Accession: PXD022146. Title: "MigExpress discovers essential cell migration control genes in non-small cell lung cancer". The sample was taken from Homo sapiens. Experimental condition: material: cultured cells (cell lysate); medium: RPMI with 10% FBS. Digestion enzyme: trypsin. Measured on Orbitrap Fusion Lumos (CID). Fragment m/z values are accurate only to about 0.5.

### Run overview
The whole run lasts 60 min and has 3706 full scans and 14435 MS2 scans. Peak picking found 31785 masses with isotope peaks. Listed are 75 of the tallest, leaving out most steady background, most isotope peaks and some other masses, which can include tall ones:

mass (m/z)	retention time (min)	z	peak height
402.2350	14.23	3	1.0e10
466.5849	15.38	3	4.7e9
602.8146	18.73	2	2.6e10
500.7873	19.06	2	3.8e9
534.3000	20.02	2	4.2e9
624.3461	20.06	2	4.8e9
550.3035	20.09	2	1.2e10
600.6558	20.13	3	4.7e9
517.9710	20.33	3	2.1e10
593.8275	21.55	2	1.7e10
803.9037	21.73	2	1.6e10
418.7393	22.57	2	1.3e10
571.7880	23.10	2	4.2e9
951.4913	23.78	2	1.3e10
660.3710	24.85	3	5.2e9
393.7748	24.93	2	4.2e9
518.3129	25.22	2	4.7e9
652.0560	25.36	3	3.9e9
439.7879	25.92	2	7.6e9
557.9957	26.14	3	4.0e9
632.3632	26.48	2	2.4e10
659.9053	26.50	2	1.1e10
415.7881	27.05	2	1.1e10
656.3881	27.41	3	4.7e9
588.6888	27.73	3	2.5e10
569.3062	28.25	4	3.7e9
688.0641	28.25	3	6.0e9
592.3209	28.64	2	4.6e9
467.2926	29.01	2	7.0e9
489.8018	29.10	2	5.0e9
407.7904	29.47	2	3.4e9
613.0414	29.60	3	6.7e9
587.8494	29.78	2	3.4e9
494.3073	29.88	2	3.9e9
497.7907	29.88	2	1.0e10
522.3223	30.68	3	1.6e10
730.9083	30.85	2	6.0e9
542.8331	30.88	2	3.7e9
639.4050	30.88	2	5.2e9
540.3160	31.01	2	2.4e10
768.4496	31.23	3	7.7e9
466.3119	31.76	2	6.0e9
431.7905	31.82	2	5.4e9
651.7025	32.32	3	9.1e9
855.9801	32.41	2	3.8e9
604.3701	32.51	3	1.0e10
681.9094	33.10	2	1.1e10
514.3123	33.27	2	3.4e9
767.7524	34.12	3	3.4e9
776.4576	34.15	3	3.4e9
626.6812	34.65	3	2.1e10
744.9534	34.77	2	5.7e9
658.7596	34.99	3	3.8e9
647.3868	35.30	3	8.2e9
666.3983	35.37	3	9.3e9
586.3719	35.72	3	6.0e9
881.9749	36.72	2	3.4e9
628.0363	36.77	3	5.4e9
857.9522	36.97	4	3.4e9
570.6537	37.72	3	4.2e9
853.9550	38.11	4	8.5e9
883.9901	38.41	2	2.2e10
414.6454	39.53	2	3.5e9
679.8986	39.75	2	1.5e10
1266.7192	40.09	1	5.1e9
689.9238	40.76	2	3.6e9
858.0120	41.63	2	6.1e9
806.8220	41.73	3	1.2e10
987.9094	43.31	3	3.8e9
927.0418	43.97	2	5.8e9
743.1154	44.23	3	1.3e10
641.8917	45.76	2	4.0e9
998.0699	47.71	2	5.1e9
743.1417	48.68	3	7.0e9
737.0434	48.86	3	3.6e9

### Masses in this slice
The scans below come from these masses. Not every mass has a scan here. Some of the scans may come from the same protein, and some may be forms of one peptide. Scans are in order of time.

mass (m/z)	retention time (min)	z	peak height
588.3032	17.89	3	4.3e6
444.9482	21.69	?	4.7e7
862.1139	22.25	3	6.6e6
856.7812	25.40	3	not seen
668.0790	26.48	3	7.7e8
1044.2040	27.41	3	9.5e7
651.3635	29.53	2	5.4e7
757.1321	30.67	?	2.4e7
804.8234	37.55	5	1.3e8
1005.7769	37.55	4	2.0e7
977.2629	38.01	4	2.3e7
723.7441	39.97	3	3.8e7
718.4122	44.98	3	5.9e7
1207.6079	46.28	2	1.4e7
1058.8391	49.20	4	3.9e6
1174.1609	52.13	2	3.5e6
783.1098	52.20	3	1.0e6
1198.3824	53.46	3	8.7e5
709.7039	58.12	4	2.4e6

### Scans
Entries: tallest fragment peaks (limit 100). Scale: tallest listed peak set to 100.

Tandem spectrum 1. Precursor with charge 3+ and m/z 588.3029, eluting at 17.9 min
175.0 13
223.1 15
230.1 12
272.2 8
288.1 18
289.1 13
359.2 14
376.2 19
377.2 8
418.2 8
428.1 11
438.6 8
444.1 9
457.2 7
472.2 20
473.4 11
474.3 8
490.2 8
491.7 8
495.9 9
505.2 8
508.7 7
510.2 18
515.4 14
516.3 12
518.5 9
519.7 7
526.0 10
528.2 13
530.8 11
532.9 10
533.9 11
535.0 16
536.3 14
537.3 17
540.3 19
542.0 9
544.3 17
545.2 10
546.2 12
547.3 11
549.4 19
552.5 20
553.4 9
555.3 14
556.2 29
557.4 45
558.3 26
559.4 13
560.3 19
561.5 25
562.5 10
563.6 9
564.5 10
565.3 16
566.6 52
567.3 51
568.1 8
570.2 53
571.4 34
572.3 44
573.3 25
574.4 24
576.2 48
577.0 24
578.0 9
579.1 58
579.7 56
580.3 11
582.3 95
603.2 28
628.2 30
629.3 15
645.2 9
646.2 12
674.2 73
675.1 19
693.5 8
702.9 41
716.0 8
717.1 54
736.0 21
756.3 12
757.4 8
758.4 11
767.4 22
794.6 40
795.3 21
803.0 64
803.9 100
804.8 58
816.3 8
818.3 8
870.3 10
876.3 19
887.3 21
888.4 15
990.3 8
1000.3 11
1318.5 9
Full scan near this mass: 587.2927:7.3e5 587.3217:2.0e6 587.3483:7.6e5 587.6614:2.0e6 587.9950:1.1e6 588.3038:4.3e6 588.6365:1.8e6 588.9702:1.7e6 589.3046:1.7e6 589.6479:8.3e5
Fragment matches: y1+ 175.0; b1+ 359.2; b2+ 472.2; b6++ 495.9; y8++ 537.3; p-H2O+++ 582.3; y5+ 645.2; y10++ 646.2; y11++ 702.9; b10++ 717.1; b5+ 876.3; y7+ 887.3; y7+ 13C 888.4; b6+ 990.3; b9+ 1318.5
Match: (tmt)-ELM(ox)AWNQAENRR
Estimated confidence: very likely, 95%
Protein: Small ribosomal subunit protein mS26 (MRPS26, Q9BYN8)

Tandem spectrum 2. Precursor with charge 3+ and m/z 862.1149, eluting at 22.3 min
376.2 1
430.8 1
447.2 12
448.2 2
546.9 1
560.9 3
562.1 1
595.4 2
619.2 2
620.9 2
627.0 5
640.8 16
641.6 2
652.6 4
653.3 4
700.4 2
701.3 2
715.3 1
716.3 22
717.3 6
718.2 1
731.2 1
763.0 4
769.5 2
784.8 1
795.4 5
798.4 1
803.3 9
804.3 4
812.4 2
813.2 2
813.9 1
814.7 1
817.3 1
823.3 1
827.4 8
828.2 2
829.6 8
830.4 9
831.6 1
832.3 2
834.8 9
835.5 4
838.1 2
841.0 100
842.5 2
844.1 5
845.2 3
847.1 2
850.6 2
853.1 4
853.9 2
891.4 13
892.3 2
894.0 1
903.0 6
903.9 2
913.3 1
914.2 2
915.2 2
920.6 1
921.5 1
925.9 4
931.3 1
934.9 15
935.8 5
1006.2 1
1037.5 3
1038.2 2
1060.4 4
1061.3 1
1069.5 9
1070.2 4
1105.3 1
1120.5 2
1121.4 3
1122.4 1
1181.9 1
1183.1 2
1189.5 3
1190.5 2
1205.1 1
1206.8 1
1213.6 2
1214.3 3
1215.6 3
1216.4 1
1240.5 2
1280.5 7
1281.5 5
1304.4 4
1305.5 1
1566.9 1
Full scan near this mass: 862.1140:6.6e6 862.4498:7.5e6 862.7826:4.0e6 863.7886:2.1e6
Fragment matches: y2+ 447.2; y2+ 13C 448.2; b5++ 560.9; b6++ 640.8; y5+ 716.3; y5+ 13C 717.3; b8++ 763.0; y6+ 803.3; y6+ 13C 804.3; b9++ 827.4; b3-H2O+ 842.5; b10++ 891.4; b11-H2O++ 925.9; b11++ 934.9; y8+ 1060.4; y8+ 13C 1061.3; b14++ 1069.5; y15++ 1121.4; y9-H2O+ 1189.5; y9-H2O+ 13C 1190.5; b6+ 1280.5; b6+ 13C 1281.5; y10+ 1304.4; y10+ 13C 1305.5
Match: (tmt)-LK(tmt)C(cam)PYC(cam)PM(ox)EQSPGDAK(tmt)
Estimated confidence: near certain, 99%
Protein: E3 ubiquitin-protein transferase RMND5A (RMND5A, Q9H871)

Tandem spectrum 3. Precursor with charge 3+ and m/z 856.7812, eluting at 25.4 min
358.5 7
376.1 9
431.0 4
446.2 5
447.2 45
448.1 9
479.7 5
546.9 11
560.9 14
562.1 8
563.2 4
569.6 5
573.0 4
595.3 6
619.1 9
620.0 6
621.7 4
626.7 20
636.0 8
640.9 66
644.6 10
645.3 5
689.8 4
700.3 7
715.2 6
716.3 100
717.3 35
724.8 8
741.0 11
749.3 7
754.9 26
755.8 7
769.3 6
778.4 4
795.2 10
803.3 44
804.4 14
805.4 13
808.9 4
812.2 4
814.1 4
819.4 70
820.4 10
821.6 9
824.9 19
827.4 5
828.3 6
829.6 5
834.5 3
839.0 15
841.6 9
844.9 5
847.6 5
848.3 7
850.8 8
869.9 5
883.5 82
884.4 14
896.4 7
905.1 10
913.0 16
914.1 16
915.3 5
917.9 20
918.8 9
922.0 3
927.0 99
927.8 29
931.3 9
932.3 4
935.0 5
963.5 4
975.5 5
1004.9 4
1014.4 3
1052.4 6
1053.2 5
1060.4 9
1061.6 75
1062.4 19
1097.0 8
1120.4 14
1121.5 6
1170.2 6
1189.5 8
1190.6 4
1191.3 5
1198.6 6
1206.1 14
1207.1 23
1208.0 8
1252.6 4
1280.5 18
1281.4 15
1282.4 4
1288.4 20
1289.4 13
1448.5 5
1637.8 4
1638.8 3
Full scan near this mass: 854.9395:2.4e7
Compared with scan 2, the neutral mass is about 16.00 Da lighter. Recurring here: scan 2's b5++, b6+, b6++, y2+, y5+, y6+ and y8+. Moved by the same mass, divided by the ion's charge: scan 2's b8++ to 754.9, b9++ to 819.4, b10++ to 883.5, b11++ to 927.0, b14++ to 1061.6.
Fragment matches: y5++ 358.5; y1+ 376.1; y2+ 447.2; y2+ 13C 448.1; b5++ 560.9; y4+ 619.1; b6++ 640.9; y10++ 644.6; b2+ 700.3; y5+ 716.3; y5+ 13C 717.3; y11++ 724.8; b8++ 754.9; y6+ 803.3; y6+ 13C 804.4; b9++ 819.4; p-H2O+++ 850.8; b10++ 883.5; b11-H2O++ 917.9; b11++ 927.0; y7+ 931.3; y7+ 13C 932.3; y14++ 935.0; b12++ 975.5; y8+ 1060.4; b14++ 1061.6; b15++ 1097.0; b5+ 1120.4; b5+ 13C 1121.5; a6+ 1252.6; b6+ 1280.5; b6+ 13C 1281.4; y10+ 1288.4; y10+ 13C 1289.4; y11+ 1448.5; b9+ 1637.8; b9+ 13C 1638.8
Match: (tmt)-LK(tmt)C(cam)PYC(cam)PMEQSPGDAK(tmt)
Estimated confidence: near certain, 99%
Protein: E3 ubiquitin-protein transferase RMND5A (RMND5A, Q9H871)

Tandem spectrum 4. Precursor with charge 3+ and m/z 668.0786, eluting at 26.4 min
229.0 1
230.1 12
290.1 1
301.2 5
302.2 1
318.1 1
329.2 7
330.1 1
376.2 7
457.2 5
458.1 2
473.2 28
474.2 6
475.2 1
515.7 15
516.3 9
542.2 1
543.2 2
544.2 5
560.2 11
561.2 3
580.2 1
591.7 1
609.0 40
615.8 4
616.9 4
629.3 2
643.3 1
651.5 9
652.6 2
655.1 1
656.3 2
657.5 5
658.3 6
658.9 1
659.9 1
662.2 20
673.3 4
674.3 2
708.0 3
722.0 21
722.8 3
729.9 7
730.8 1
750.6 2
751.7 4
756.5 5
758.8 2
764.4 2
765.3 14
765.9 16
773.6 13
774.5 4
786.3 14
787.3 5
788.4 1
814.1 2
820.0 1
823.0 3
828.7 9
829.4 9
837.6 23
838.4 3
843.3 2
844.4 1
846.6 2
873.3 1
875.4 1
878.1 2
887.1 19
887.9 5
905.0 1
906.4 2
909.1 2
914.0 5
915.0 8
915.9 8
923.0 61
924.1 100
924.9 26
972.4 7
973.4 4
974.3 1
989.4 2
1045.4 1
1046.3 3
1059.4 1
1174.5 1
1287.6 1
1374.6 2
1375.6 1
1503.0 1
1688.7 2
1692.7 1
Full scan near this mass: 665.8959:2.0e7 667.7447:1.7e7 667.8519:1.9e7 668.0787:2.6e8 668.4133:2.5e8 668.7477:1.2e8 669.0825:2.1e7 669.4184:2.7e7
Fragment matches: a1+ 301.2; b1+ 329.2; y1+ 376.2; b2+ 457.2; b2+ 13C 458.1; y2+ 473.2; y2+ 13C 474.2; y5++ 515.7; b3+ 544.2; y3+ 560.2; y3+ 13C 561.2; y7++ 609.0; p-H2O+++ 662.2; b9++ 722.0; y9++ 729.9; b10-H2O++ 756.5; b10++ 765.9; y10++ 773.6; b5+ 786.3; b5+ 13C 787.3; y11-H2O++ 828.7; y11++ 837.6; b6+ 843.3; b6+ 13C 844.4; b7+ 972.4; b7+ 13C 973.4
Match: (tmt)-VQSLEGEK(tmt)LSPK(tmt)
Estimated confidence: near certain, 99%
Protein: Microtubule-associated protein 1B (MAP1B, P46821)

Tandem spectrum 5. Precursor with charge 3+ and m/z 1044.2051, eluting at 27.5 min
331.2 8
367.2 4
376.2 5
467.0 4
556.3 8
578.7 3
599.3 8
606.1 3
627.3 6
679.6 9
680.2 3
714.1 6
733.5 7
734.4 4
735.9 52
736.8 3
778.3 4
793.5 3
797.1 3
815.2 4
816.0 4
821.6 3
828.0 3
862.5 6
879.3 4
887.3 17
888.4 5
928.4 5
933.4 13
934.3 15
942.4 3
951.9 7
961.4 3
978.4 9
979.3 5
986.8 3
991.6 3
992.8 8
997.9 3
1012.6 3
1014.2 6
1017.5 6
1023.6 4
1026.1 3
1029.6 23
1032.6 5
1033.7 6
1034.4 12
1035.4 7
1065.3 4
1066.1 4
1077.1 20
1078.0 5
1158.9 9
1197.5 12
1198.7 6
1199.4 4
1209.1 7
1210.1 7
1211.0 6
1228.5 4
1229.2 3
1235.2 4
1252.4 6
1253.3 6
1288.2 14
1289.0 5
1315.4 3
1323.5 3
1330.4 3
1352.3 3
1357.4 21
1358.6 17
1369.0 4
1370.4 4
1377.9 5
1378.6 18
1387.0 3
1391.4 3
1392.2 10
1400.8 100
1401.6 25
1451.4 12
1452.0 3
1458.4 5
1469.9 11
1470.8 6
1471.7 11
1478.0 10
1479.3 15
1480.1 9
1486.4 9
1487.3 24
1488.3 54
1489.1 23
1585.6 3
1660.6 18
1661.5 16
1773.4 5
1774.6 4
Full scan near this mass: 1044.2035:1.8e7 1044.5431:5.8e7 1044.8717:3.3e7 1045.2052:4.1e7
Fragment matches: y2++ 367.2; y1+ 376.2; b3+ 556.3; b4+ 627.3; b10++ or y7++ 679.6; b5+ 714.1; y2+ 733.5; y2+ 13C 734.4; y8++ 735.9; b6+ 815.2; y3+ 862.5; y11++ or b14++ 887.3; y4+ 933.4; y20+++ 934.3; y12++ 951.9; b7+ 978.4; b7+ 13C 979.3; y5-NH3+ 1017.5; y5+ 1034.4; y5+ 13C 1035.4; b8+ 1065.3; y14++ 1077.1; y15++ 1158.9; y6+ 1197.5; y6+ 13C 1198.7; y16++ 1209.1; b9+ 1228.5; y17++ 1252.4; y18++ 1288.2; b10+ 1357.4; b10+ 13C 1358.6; b20++ 1378.6; y20++ 1400.8; y9+ 1585.6; b13+ 1660.6; b13+ 13C 1661.5
Match: (tmt)-TPQASTYSYETSDLC(cam)YTAEK(tmt)K(tmt)
Estimated confidence: near certain, 99%
Protein: Microtubule-associated protein 1B (MAP1B, P46821)

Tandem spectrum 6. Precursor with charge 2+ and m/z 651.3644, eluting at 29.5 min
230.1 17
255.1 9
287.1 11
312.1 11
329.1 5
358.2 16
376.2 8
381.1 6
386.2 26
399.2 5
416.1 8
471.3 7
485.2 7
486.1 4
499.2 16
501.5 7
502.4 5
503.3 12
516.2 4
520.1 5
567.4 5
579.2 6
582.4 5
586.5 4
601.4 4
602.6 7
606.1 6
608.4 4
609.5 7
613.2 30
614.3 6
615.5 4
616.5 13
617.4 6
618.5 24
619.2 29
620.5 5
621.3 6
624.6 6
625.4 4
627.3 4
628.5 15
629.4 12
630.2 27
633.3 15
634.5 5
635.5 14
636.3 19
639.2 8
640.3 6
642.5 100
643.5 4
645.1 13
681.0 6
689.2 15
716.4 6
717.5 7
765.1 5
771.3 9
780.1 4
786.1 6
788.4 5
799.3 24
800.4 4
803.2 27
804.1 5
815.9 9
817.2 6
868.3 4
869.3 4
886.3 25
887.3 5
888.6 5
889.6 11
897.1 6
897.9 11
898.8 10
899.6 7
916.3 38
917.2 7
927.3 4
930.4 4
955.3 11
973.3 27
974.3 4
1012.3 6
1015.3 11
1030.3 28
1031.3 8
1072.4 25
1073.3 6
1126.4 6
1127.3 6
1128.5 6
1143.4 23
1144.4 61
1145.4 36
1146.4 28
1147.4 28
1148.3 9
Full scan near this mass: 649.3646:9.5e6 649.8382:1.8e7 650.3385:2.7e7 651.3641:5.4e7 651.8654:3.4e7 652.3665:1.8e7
Fragment matches: b1+ 287.1; y3+ 329.1; a2+ 358.2; b2+ 386.2; y4+ 416.1; b3+ 499.2; b4+ 613.2; b4+ 13C 614.3; p-H2O++ 642.5; y6+ 689.2; a5+ 771.3; b5+ 799.3; b5+ 13C 800.4; y7+ 803.2; y7+ 13C 804.1; b6-H2O+ 868.3; b6+ 886.3; b6+ 13C 887.3; y8+ 916.3; y8+ 13C 917.2; b7-H2O+ 955.3; b7+ 973.3; b7+ 13C 974.3; b8-H2O+ 1012.3; y9+ 1015.3; b8+ 1030.3; b8+ 13C 1031.3; b9+ 1127.3
Match: (tmt)-GVLNWSSGPR
Estimated confidence: near certain, 99%
Protein: Elongator complex protein 2 (ELP2, Q6IA86)

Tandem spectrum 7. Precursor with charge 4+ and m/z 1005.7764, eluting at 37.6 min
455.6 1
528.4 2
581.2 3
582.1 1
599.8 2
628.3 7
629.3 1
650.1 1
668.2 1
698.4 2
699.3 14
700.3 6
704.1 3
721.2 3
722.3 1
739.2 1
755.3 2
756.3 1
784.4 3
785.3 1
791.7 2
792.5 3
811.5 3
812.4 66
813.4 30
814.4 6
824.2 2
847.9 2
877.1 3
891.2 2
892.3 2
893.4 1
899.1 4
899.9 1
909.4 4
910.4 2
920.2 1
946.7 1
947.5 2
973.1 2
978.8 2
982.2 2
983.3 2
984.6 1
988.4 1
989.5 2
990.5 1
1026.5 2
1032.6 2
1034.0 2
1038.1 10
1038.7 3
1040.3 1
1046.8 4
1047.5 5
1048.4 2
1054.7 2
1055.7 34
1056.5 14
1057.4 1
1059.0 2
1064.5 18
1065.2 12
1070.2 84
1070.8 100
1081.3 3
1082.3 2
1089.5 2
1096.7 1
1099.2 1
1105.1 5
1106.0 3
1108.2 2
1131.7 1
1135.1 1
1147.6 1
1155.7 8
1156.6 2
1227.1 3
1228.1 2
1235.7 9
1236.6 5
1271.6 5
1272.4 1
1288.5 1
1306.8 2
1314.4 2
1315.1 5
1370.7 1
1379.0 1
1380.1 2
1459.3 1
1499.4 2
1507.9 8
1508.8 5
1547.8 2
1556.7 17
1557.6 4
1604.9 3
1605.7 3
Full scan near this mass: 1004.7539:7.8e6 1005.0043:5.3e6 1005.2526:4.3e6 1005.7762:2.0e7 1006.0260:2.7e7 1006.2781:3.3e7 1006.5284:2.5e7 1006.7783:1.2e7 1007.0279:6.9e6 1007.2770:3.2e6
Fragment matches: b4+ 628.3; b4+ 13C 629.3; b5+ 699.3; b5+ 13C 700.3; b6+ 812.4; b6+ 13C 813.4; y10++ 899.1; b7+ 909.4; b7+ 13C 910.4; y22+++ 1038.1; y23-H2O+++ or y23-NH3+++ 1064.5; y23+++ 1070.2; y14++ 1105.1; y15++ 1155.7; y16++ 1235.7; y21++ 1507.9; y22++ 1556.7; y23++ 1604.9
Match: (tmt)-AIVDALPPPC(cam)ESAC(cam)TVPTDVDK(tmt)WFHHQK(tmt)N
Estimated confidence: near certain, 99%
Protein: Inorganic pyrophosphatase (PPA1, Q15181)

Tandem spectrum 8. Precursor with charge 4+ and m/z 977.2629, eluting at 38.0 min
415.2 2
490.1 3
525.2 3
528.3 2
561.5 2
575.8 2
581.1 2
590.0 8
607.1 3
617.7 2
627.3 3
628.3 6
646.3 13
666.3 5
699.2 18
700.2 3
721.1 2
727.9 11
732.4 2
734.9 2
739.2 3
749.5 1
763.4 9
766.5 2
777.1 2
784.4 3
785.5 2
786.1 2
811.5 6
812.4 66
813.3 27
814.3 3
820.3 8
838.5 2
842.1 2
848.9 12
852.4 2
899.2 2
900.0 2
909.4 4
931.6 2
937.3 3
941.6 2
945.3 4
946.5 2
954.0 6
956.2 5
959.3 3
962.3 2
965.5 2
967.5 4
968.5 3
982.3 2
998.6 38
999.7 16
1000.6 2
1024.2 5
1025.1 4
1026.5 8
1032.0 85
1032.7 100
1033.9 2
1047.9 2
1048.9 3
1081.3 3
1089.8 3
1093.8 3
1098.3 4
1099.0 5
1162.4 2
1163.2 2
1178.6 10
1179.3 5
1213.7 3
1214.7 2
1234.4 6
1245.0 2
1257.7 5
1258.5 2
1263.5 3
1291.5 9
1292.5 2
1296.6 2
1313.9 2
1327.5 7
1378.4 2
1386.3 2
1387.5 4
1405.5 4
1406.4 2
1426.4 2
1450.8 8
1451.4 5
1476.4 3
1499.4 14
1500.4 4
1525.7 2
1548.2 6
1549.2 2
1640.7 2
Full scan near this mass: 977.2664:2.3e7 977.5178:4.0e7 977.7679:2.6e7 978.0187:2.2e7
Against scan 7, the neutral mass is about 114.05 Da lighter. The peaks in common include scan 7's b4+, b5+, b6+ and b7+. Moved by the same mass, divided by the ion's charge: that scan's y16++ to 1178.6 (y15++ here), y22++ to 1499.4 (y21++ here), y23+++ to 1032.7 (y22+++ here).
Fragment matches: b4+ 628.3; b5+ 699.2; b5+ 13C 700.2; b6+ 812.4; b6+ 13C 813.3; b7+ 909.4; y12++ 998.6; y22+++ 1032.7; y15++ 1178.6; y17++ 1257.7; b10+ 1263.5; y20++ or y7-H2O+ 1450.8; y21++ 1499.4
Match: (tmt)-AIVDALPPPC(cam)ESAC(cam)TVPTDVDK(tmt)WFHHQK(tmt)
Estimated confidence: near certain, 99%
Protein: Inorganic pyrophosphatase (PPA1, Q15181)

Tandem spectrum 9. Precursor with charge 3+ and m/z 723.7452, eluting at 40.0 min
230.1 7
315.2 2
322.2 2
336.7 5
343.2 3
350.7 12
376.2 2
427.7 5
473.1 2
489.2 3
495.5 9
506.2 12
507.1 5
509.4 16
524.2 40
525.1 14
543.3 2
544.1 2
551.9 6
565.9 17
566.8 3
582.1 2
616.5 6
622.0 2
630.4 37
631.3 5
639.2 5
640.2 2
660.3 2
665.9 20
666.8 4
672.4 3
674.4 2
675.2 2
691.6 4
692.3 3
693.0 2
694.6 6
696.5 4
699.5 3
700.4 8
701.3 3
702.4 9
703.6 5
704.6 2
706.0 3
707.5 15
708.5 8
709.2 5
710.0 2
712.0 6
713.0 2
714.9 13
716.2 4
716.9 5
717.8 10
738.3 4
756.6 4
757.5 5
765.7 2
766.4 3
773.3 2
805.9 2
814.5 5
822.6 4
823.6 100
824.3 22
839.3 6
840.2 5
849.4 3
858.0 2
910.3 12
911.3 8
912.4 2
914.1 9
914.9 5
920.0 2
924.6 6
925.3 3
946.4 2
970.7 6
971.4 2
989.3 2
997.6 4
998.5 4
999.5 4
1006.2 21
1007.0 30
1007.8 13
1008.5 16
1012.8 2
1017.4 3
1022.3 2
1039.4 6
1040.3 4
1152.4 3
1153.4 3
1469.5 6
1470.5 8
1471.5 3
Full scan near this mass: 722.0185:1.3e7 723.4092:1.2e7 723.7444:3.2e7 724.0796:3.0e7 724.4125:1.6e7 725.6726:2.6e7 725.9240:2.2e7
Fragment matches: b1+ 343.2; b2++ 350.7; y3-H2O+ 506.2; b5++ 509.4; y3+ 524.2; y3+ 13C 525.1; b6++ 565.9; b7++ 630.4; y4+ 639.2; y4+ 13C 640.2; b8++ 665.9; a2+ 672.4; b2+ 700.4; b2+ 13C 701.3; b9-H2O++ 707.5; p-H2O+++ 717.8; y5+ 738.3; b11++ 823.6; y6+ 839.3; y7+ 910.3; y7+ 13C 911.3; y13++ 914.1; b12++ 924.6; b5-H2O+ 999.5; y8+ 1039.4; y8+ 13C 1040.3; y9+ 1152.4; y9+ 13C 1153.4; y12+ 1469.5
Match: (tmt)-LK(tmt)PGYLEATVDW(ox)FR
Estimated confidence: very likely, 90%
Protein: Inorganic pyrophosphatase (PPA1, Q15181)

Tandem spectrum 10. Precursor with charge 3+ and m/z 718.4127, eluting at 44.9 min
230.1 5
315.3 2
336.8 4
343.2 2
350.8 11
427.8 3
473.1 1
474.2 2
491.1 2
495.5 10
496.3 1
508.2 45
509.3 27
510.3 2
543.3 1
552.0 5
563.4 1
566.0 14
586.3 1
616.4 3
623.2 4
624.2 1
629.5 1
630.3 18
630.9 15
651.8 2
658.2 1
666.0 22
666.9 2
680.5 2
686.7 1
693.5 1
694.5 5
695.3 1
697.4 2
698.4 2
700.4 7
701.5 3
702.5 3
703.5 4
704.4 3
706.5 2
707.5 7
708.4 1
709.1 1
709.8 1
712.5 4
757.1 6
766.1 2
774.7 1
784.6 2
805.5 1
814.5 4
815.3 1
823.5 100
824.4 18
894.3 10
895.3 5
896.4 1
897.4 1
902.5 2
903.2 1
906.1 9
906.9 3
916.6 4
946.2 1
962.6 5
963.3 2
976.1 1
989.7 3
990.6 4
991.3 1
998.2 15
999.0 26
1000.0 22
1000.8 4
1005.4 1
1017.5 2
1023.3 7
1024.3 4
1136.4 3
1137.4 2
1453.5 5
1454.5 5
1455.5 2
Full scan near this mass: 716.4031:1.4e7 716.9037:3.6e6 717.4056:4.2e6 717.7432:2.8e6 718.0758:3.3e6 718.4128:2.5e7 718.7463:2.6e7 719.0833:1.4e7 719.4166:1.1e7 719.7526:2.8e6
Against scan 9, the neutral mass is about 16.00 Da lighter. Recurring here: that scan's b1+, b2+, b2++, b6++, b7++ and b8++. Moved by the same mass, divided by the ion's charge: scan 9's b12++ to 916.6, y3+ to 508.2, y4+ to 623.2, y7+ to 894.3, y8+ to 1023.3.
Fragment matches: b1+ 343.2; b2++ 350.8; b4++ 427.8; y3+ 508.2; b6++ 566.0; y4+ 623.2; y4+ 13C 624.2; b7++ 630.3; b8++ 666.0; b2+ 700.4; b2+ 13C 701.5; b9-H2O++ 707.5; p-H2O+++ 712.5; b10++ 766.1; b11-H2O++ 814.5; b11++ or y6+ 823.5; y7+ 894.3; y7+ 13C 895.3; y13++ 906.1; b12++ 916.6; y8+ 1023.3; y8+ 13C 1024.3; y9+ 1136.4; y9+ 13C 1137.4; y12+ 1453.5; y12+ 13C 1454.5
Match: (tmt)-LK(tmt)PGYLEATVDWFR
Estimated confidence: near certain, 99%
Protein: Inorganic pyrophosphatase (PPA1, Q15181)

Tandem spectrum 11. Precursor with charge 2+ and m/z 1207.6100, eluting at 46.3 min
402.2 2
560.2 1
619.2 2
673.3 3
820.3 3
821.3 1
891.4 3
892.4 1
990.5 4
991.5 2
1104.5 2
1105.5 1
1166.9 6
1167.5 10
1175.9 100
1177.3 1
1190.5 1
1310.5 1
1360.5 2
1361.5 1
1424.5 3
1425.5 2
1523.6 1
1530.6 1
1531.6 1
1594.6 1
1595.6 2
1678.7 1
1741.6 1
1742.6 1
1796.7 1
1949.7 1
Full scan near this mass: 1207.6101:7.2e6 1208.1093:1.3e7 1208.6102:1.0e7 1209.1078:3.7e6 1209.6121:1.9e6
Fragment matches: b2+ 402.2; b4+ 560.2; y6+ 619.2; b5+ 673.3; b6+ 820.3; b6+ 13C 821.3; b7+ 891.4; b7+ 13C 892.4; b8+ 990.5; b8+ 13C 991.5; b9+ 1104.5; b9+ 13C 1105.5; y13+ 1424.5; y13+ 13C 1425.5
Match: (tmt)-GDSALFAVNGFNM(ox)LINGGSER
Estimated confidence: very likely, 90%
Protein: Microtubule-associated protein 1B (MAP1B, P46821)

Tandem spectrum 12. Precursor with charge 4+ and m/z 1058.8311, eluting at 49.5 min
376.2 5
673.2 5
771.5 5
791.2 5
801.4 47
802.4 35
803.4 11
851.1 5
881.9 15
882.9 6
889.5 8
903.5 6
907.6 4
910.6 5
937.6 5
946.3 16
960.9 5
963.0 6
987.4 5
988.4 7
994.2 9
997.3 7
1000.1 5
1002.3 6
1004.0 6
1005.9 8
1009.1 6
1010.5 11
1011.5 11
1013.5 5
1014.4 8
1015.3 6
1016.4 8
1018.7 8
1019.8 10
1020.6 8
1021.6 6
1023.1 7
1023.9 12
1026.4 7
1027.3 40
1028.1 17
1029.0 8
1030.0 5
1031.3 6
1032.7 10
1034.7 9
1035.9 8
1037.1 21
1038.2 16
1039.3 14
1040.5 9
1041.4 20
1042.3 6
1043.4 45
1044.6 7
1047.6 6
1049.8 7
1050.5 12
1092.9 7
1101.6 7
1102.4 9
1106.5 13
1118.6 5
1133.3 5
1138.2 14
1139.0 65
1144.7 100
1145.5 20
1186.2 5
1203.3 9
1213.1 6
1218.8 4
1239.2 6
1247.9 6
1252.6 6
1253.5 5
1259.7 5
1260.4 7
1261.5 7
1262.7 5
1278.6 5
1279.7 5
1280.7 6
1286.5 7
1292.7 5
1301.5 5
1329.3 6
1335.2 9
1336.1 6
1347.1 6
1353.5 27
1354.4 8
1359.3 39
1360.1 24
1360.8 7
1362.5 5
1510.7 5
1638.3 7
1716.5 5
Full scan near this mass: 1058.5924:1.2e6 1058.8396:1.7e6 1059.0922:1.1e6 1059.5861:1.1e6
Fragment matches: no ion series assigned
Match: no reliable match

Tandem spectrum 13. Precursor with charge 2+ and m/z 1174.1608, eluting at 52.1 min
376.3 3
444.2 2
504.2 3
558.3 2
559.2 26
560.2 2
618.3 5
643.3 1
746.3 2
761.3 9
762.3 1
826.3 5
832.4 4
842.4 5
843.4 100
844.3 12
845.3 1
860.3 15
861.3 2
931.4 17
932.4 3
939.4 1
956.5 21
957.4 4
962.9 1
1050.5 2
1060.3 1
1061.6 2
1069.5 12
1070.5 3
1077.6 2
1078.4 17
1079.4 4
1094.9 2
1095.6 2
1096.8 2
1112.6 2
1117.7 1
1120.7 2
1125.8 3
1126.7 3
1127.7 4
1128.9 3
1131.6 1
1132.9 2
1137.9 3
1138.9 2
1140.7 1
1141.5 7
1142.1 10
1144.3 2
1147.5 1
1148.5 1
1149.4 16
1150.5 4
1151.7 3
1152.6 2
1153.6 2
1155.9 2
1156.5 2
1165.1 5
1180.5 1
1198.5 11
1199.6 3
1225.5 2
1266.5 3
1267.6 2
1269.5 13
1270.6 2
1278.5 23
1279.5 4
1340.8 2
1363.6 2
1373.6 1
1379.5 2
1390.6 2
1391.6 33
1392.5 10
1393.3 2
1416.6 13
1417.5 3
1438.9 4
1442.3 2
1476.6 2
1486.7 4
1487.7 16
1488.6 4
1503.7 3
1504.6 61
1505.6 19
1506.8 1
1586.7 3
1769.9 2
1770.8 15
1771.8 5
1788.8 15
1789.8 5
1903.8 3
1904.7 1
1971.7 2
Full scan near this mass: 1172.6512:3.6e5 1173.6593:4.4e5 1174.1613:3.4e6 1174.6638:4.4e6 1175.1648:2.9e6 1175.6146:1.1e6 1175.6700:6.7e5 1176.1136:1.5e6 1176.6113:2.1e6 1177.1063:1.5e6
Fragment matches: y1+ 376.3; y2+ 504.2; b3+ 559.2; b3+ 13C 560.2; y3+ 618.3; y4+ 746.3; b4+ 761.3; b4+ 13C 762.3; y5-NH3+ 826.3; a5+ 832.4; b5-H2O+ 842.4; y5+ 843.4; y5+ 13C 844.3; b5+ 860.3; b5+ 13C 861.3; b6+ 931.4; b6+ 13C 932.4; y6+ 956.5; y6+ 13C 957.4; y7+ 1069.5; y7+ 13C 1070.5; b7+ 1078.4; b7+ 13C 1079.4; b8+ 1149.4; b8+ 13C 1150.5; p-H2O++ 1165.1; y8+ 1198.5; y8+ 13C 1199.6; y9+ 1269.5; y9+ 13C 1270.6; b9+ 1278.5; b9+ 13C 1279.5; b10-H2O+ 1373.6; b10+ 1391.6; b10+ 13C 1392.5; y10+ 1416.6; y10+ 13C 1417.5; b11-H2O+ 1486.7; y11+ 1487.7; y11+ 13C 1488.6; b11+ 1504.6; b11+ 13C 1505.6; y12+ 1586.7; y13-H2O+ 1770.8; y13+ 1788.8; y13+ 13C 1789.8; y14+ 1903.8; y14+ 13C 1904.7
Match: (tmt)-TIDW(ox)VAFAEIIPQNQK(tmt)
Estimated confidence: very likely, 90%
Protein: ATP synthase peripheral stalk subunit d, mitochondrial (ATP5PD, O75947)

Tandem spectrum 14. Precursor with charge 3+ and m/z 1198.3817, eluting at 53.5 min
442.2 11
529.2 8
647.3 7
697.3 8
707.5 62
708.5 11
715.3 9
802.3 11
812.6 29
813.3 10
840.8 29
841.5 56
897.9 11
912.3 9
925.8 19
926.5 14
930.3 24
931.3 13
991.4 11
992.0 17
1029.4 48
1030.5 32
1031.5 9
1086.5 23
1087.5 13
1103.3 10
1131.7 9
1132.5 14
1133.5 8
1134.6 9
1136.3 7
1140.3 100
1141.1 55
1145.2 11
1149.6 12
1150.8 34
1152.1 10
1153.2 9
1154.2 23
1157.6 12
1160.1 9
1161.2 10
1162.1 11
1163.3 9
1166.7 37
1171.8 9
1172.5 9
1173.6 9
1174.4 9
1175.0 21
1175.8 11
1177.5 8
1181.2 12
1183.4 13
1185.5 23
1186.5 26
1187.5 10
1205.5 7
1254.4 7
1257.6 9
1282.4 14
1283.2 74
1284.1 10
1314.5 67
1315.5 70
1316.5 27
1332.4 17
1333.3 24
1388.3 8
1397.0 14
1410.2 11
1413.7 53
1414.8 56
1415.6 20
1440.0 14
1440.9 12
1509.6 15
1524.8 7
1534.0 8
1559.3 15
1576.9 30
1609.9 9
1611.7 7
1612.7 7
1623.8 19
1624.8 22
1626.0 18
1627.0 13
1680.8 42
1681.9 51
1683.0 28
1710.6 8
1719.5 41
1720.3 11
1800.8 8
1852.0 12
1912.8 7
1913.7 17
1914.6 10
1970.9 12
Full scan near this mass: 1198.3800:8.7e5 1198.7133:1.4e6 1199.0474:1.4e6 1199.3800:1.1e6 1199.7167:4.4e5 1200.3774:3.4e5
Fragment matches: b2+ 442.2; b3+ 529.2; y4+ 647.3; b4-H2O+ 697.3; y9++ 707.5; b4+ 715.3; b5+ 802.3; y11++ 812.6; b6-H2O+ 912.3; y14++ 926.5; b6+ 930.3; b6+ 13C 931.3; y15++ 992.0; b7+ 1029.4; b7+ 13C 1030.5; b8+ 1086.5; b8+ 13C 1087.5; y6+ 1132.5; y6+ 13C 1133.5; y18++ 1140.3; b9+ 1185.5; y20++ 1254.4; y21++ 1283.2; b10+ 1314.5; b10+ 13C 1315.5; y22++ 1332.4; y9+ 1413.7; y9+ 13C 1414.8; y24++ 1440.0; b26++ 1559.3; b13+ 1611.7; b13+ 13C 1612.7; y11+ 1623.8; y11+ 13C 1624.8; y12+ 1680.8; y12+ 13C 1681.9; b16+ 1912.8
Match: (tmt)-IVSWSQVGVEPSIMGIGPIPAIK(tmt)QAVTK(tmt)
Estimated confidence: near certain, 99%
Protein: Acetyl-CoA acetyltransferase, cytosolic (ACAT2, Q9BWD1)

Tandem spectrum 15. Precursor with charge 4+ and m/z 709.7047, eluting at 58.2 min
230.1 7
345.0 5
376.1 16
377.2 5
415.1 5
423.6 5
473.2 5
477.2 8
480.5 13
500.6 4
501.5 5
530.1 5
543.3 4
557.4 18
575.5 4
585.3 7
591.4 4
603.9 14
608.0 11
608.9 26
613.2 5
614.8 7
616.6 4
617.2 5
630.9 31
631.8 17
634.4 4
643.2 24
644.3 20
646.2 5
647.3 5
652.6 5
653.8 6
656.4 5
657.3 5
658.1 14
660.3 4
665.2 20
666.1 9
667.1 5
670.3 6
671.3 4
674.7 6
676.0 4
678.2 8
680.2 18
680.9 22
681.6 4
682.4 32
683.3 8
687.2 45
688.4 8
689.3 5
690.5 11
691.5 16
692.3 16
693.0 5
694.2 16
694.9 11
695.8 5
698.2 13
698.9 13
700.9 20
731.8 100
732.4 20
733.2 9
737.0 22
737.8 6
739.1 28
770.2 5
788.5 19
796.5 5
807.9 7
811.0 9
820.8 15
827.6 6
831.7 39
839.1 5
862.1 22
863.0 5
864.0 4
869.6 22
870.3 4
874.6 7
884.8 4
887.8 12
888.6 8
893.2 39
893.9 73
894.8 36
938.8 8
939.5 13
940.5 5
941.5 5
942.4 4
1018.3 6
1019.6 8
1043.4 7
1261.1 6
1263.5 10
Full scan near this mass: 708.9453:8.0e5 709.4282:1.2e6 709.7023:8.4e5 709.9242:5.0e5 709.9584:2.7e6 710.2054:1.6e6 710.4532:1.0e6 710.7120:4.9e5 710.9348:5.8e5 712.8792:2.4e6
Fragment matches: y1+ 376.1; y1+ 13C 377.2; b2+ 415.1; y4++ 480.5; b6++ 557.4; y7++ 608.9; b7++ 630.9; b4+ 643.2; b8++ 680.9; y8++ 682.4; y13+++ 731.8; b9++ 737.0; y9++ 739.1; y10++ 788.5; y16+++ 831.7; b11++ 839.1; y11++ 862.1; b12++ 874.6; b13++ 939.5
Match: (tmt)-NAIDK(tmt)LFVLFGAEILK(tmt)K(tmt)
Estimated confidence: near certain, 99%
Protein: Transaldolase (TALDO1, P37837)

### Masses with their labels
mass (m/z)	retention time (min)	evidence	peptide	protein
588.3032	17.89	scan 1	(tmt)-ELM(ox)AWNQAENRR	MRPS26
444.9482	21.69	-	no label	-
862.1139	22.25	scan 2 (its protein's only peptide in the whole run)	(tmt)-LK(tmt)C(cam)PYC(cam)PM(ox)EQSPGDAK(tmt)	RMND5A (rests on one peptide)
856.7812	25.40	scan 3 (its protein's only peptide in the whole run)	(tmt)-LK(tmt)C(cam)PYC(cam)PMEQSPGDAK(tmt)	RMND5A (rests on one peptide)
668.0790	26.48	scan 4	(tmt)-VQSLEGEK(tmt)LSPK(tmt)	MAP1B
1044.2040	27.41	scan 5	(tmt)-TPQASTYSYETSDLC(cam)YTAEK(tmt)K(tmt)	MAP1B
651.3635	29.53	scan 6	(tmt)-GVLNWSSGPR	ELP2
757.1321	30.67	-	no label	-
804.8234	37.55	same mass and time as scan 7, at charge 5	(tmt)-AIVDALPPPC(cam)ESAC(cam)TVPTDVDK(tmt)WFHHQK(tmt)N	PPA1
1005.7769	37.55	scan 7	(tmt)-AIVDALPPPC(cam)ESAC(cam)TVPTDVDK(tmt)WFHHQK(tmt)N	PPA1
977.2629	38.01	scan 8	(tmt)-AIVDALPPPC(cam)ESAC(cam)TVPTDVDK(tmt)WFHHQK(tmt)	PPA1
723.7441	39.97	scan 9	(tmt)-LK(tmt)PGYLEATVDW(ox)FR	PPA1
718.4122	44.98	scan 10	(tmt)-LK(tmt)PGYLEATVDWFR	PPA1
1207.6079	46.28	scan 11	(tmt)-GDSALFAVNGFNM(ox)LINGGSER	MAP1B
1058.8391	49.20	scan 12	no label	-
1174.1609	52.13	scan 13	(tmt)-TIDW(ox)VAFAEIIPQNQK(tmt)	ATP5PD
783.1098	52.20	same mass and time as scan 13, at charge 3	(tmt)-TIDW(ox)VAFAEIIPQNQK(tmt)	ATP5PD
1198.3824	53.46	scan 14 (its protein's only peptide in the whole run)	(tmt)-IVSWSQVGVEPSIMGIGPIPAIK(tmt)QAVTK(tmt)	ACAT2 (rests on one peptide)
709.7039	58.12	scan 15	(tmt)-NAIDK(tmt)LFVLFGAEILK(tmt)K(tmt)	TALDO1

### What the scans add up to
- Scans 4, 5 and 11: 3 peptides of Microtubule-associated protein 1B (MAP1B, P46821). These scans cover residues 270-290, 1770-1781 and 2051-2071 of its 2468 residues.
- Scans 7, 8, 9 and 10: 3 peptides of Inorganic pyrophosphatase (PPA1, Q15181). These scans cover residues 178-191 and 261-289 of its 289 residues.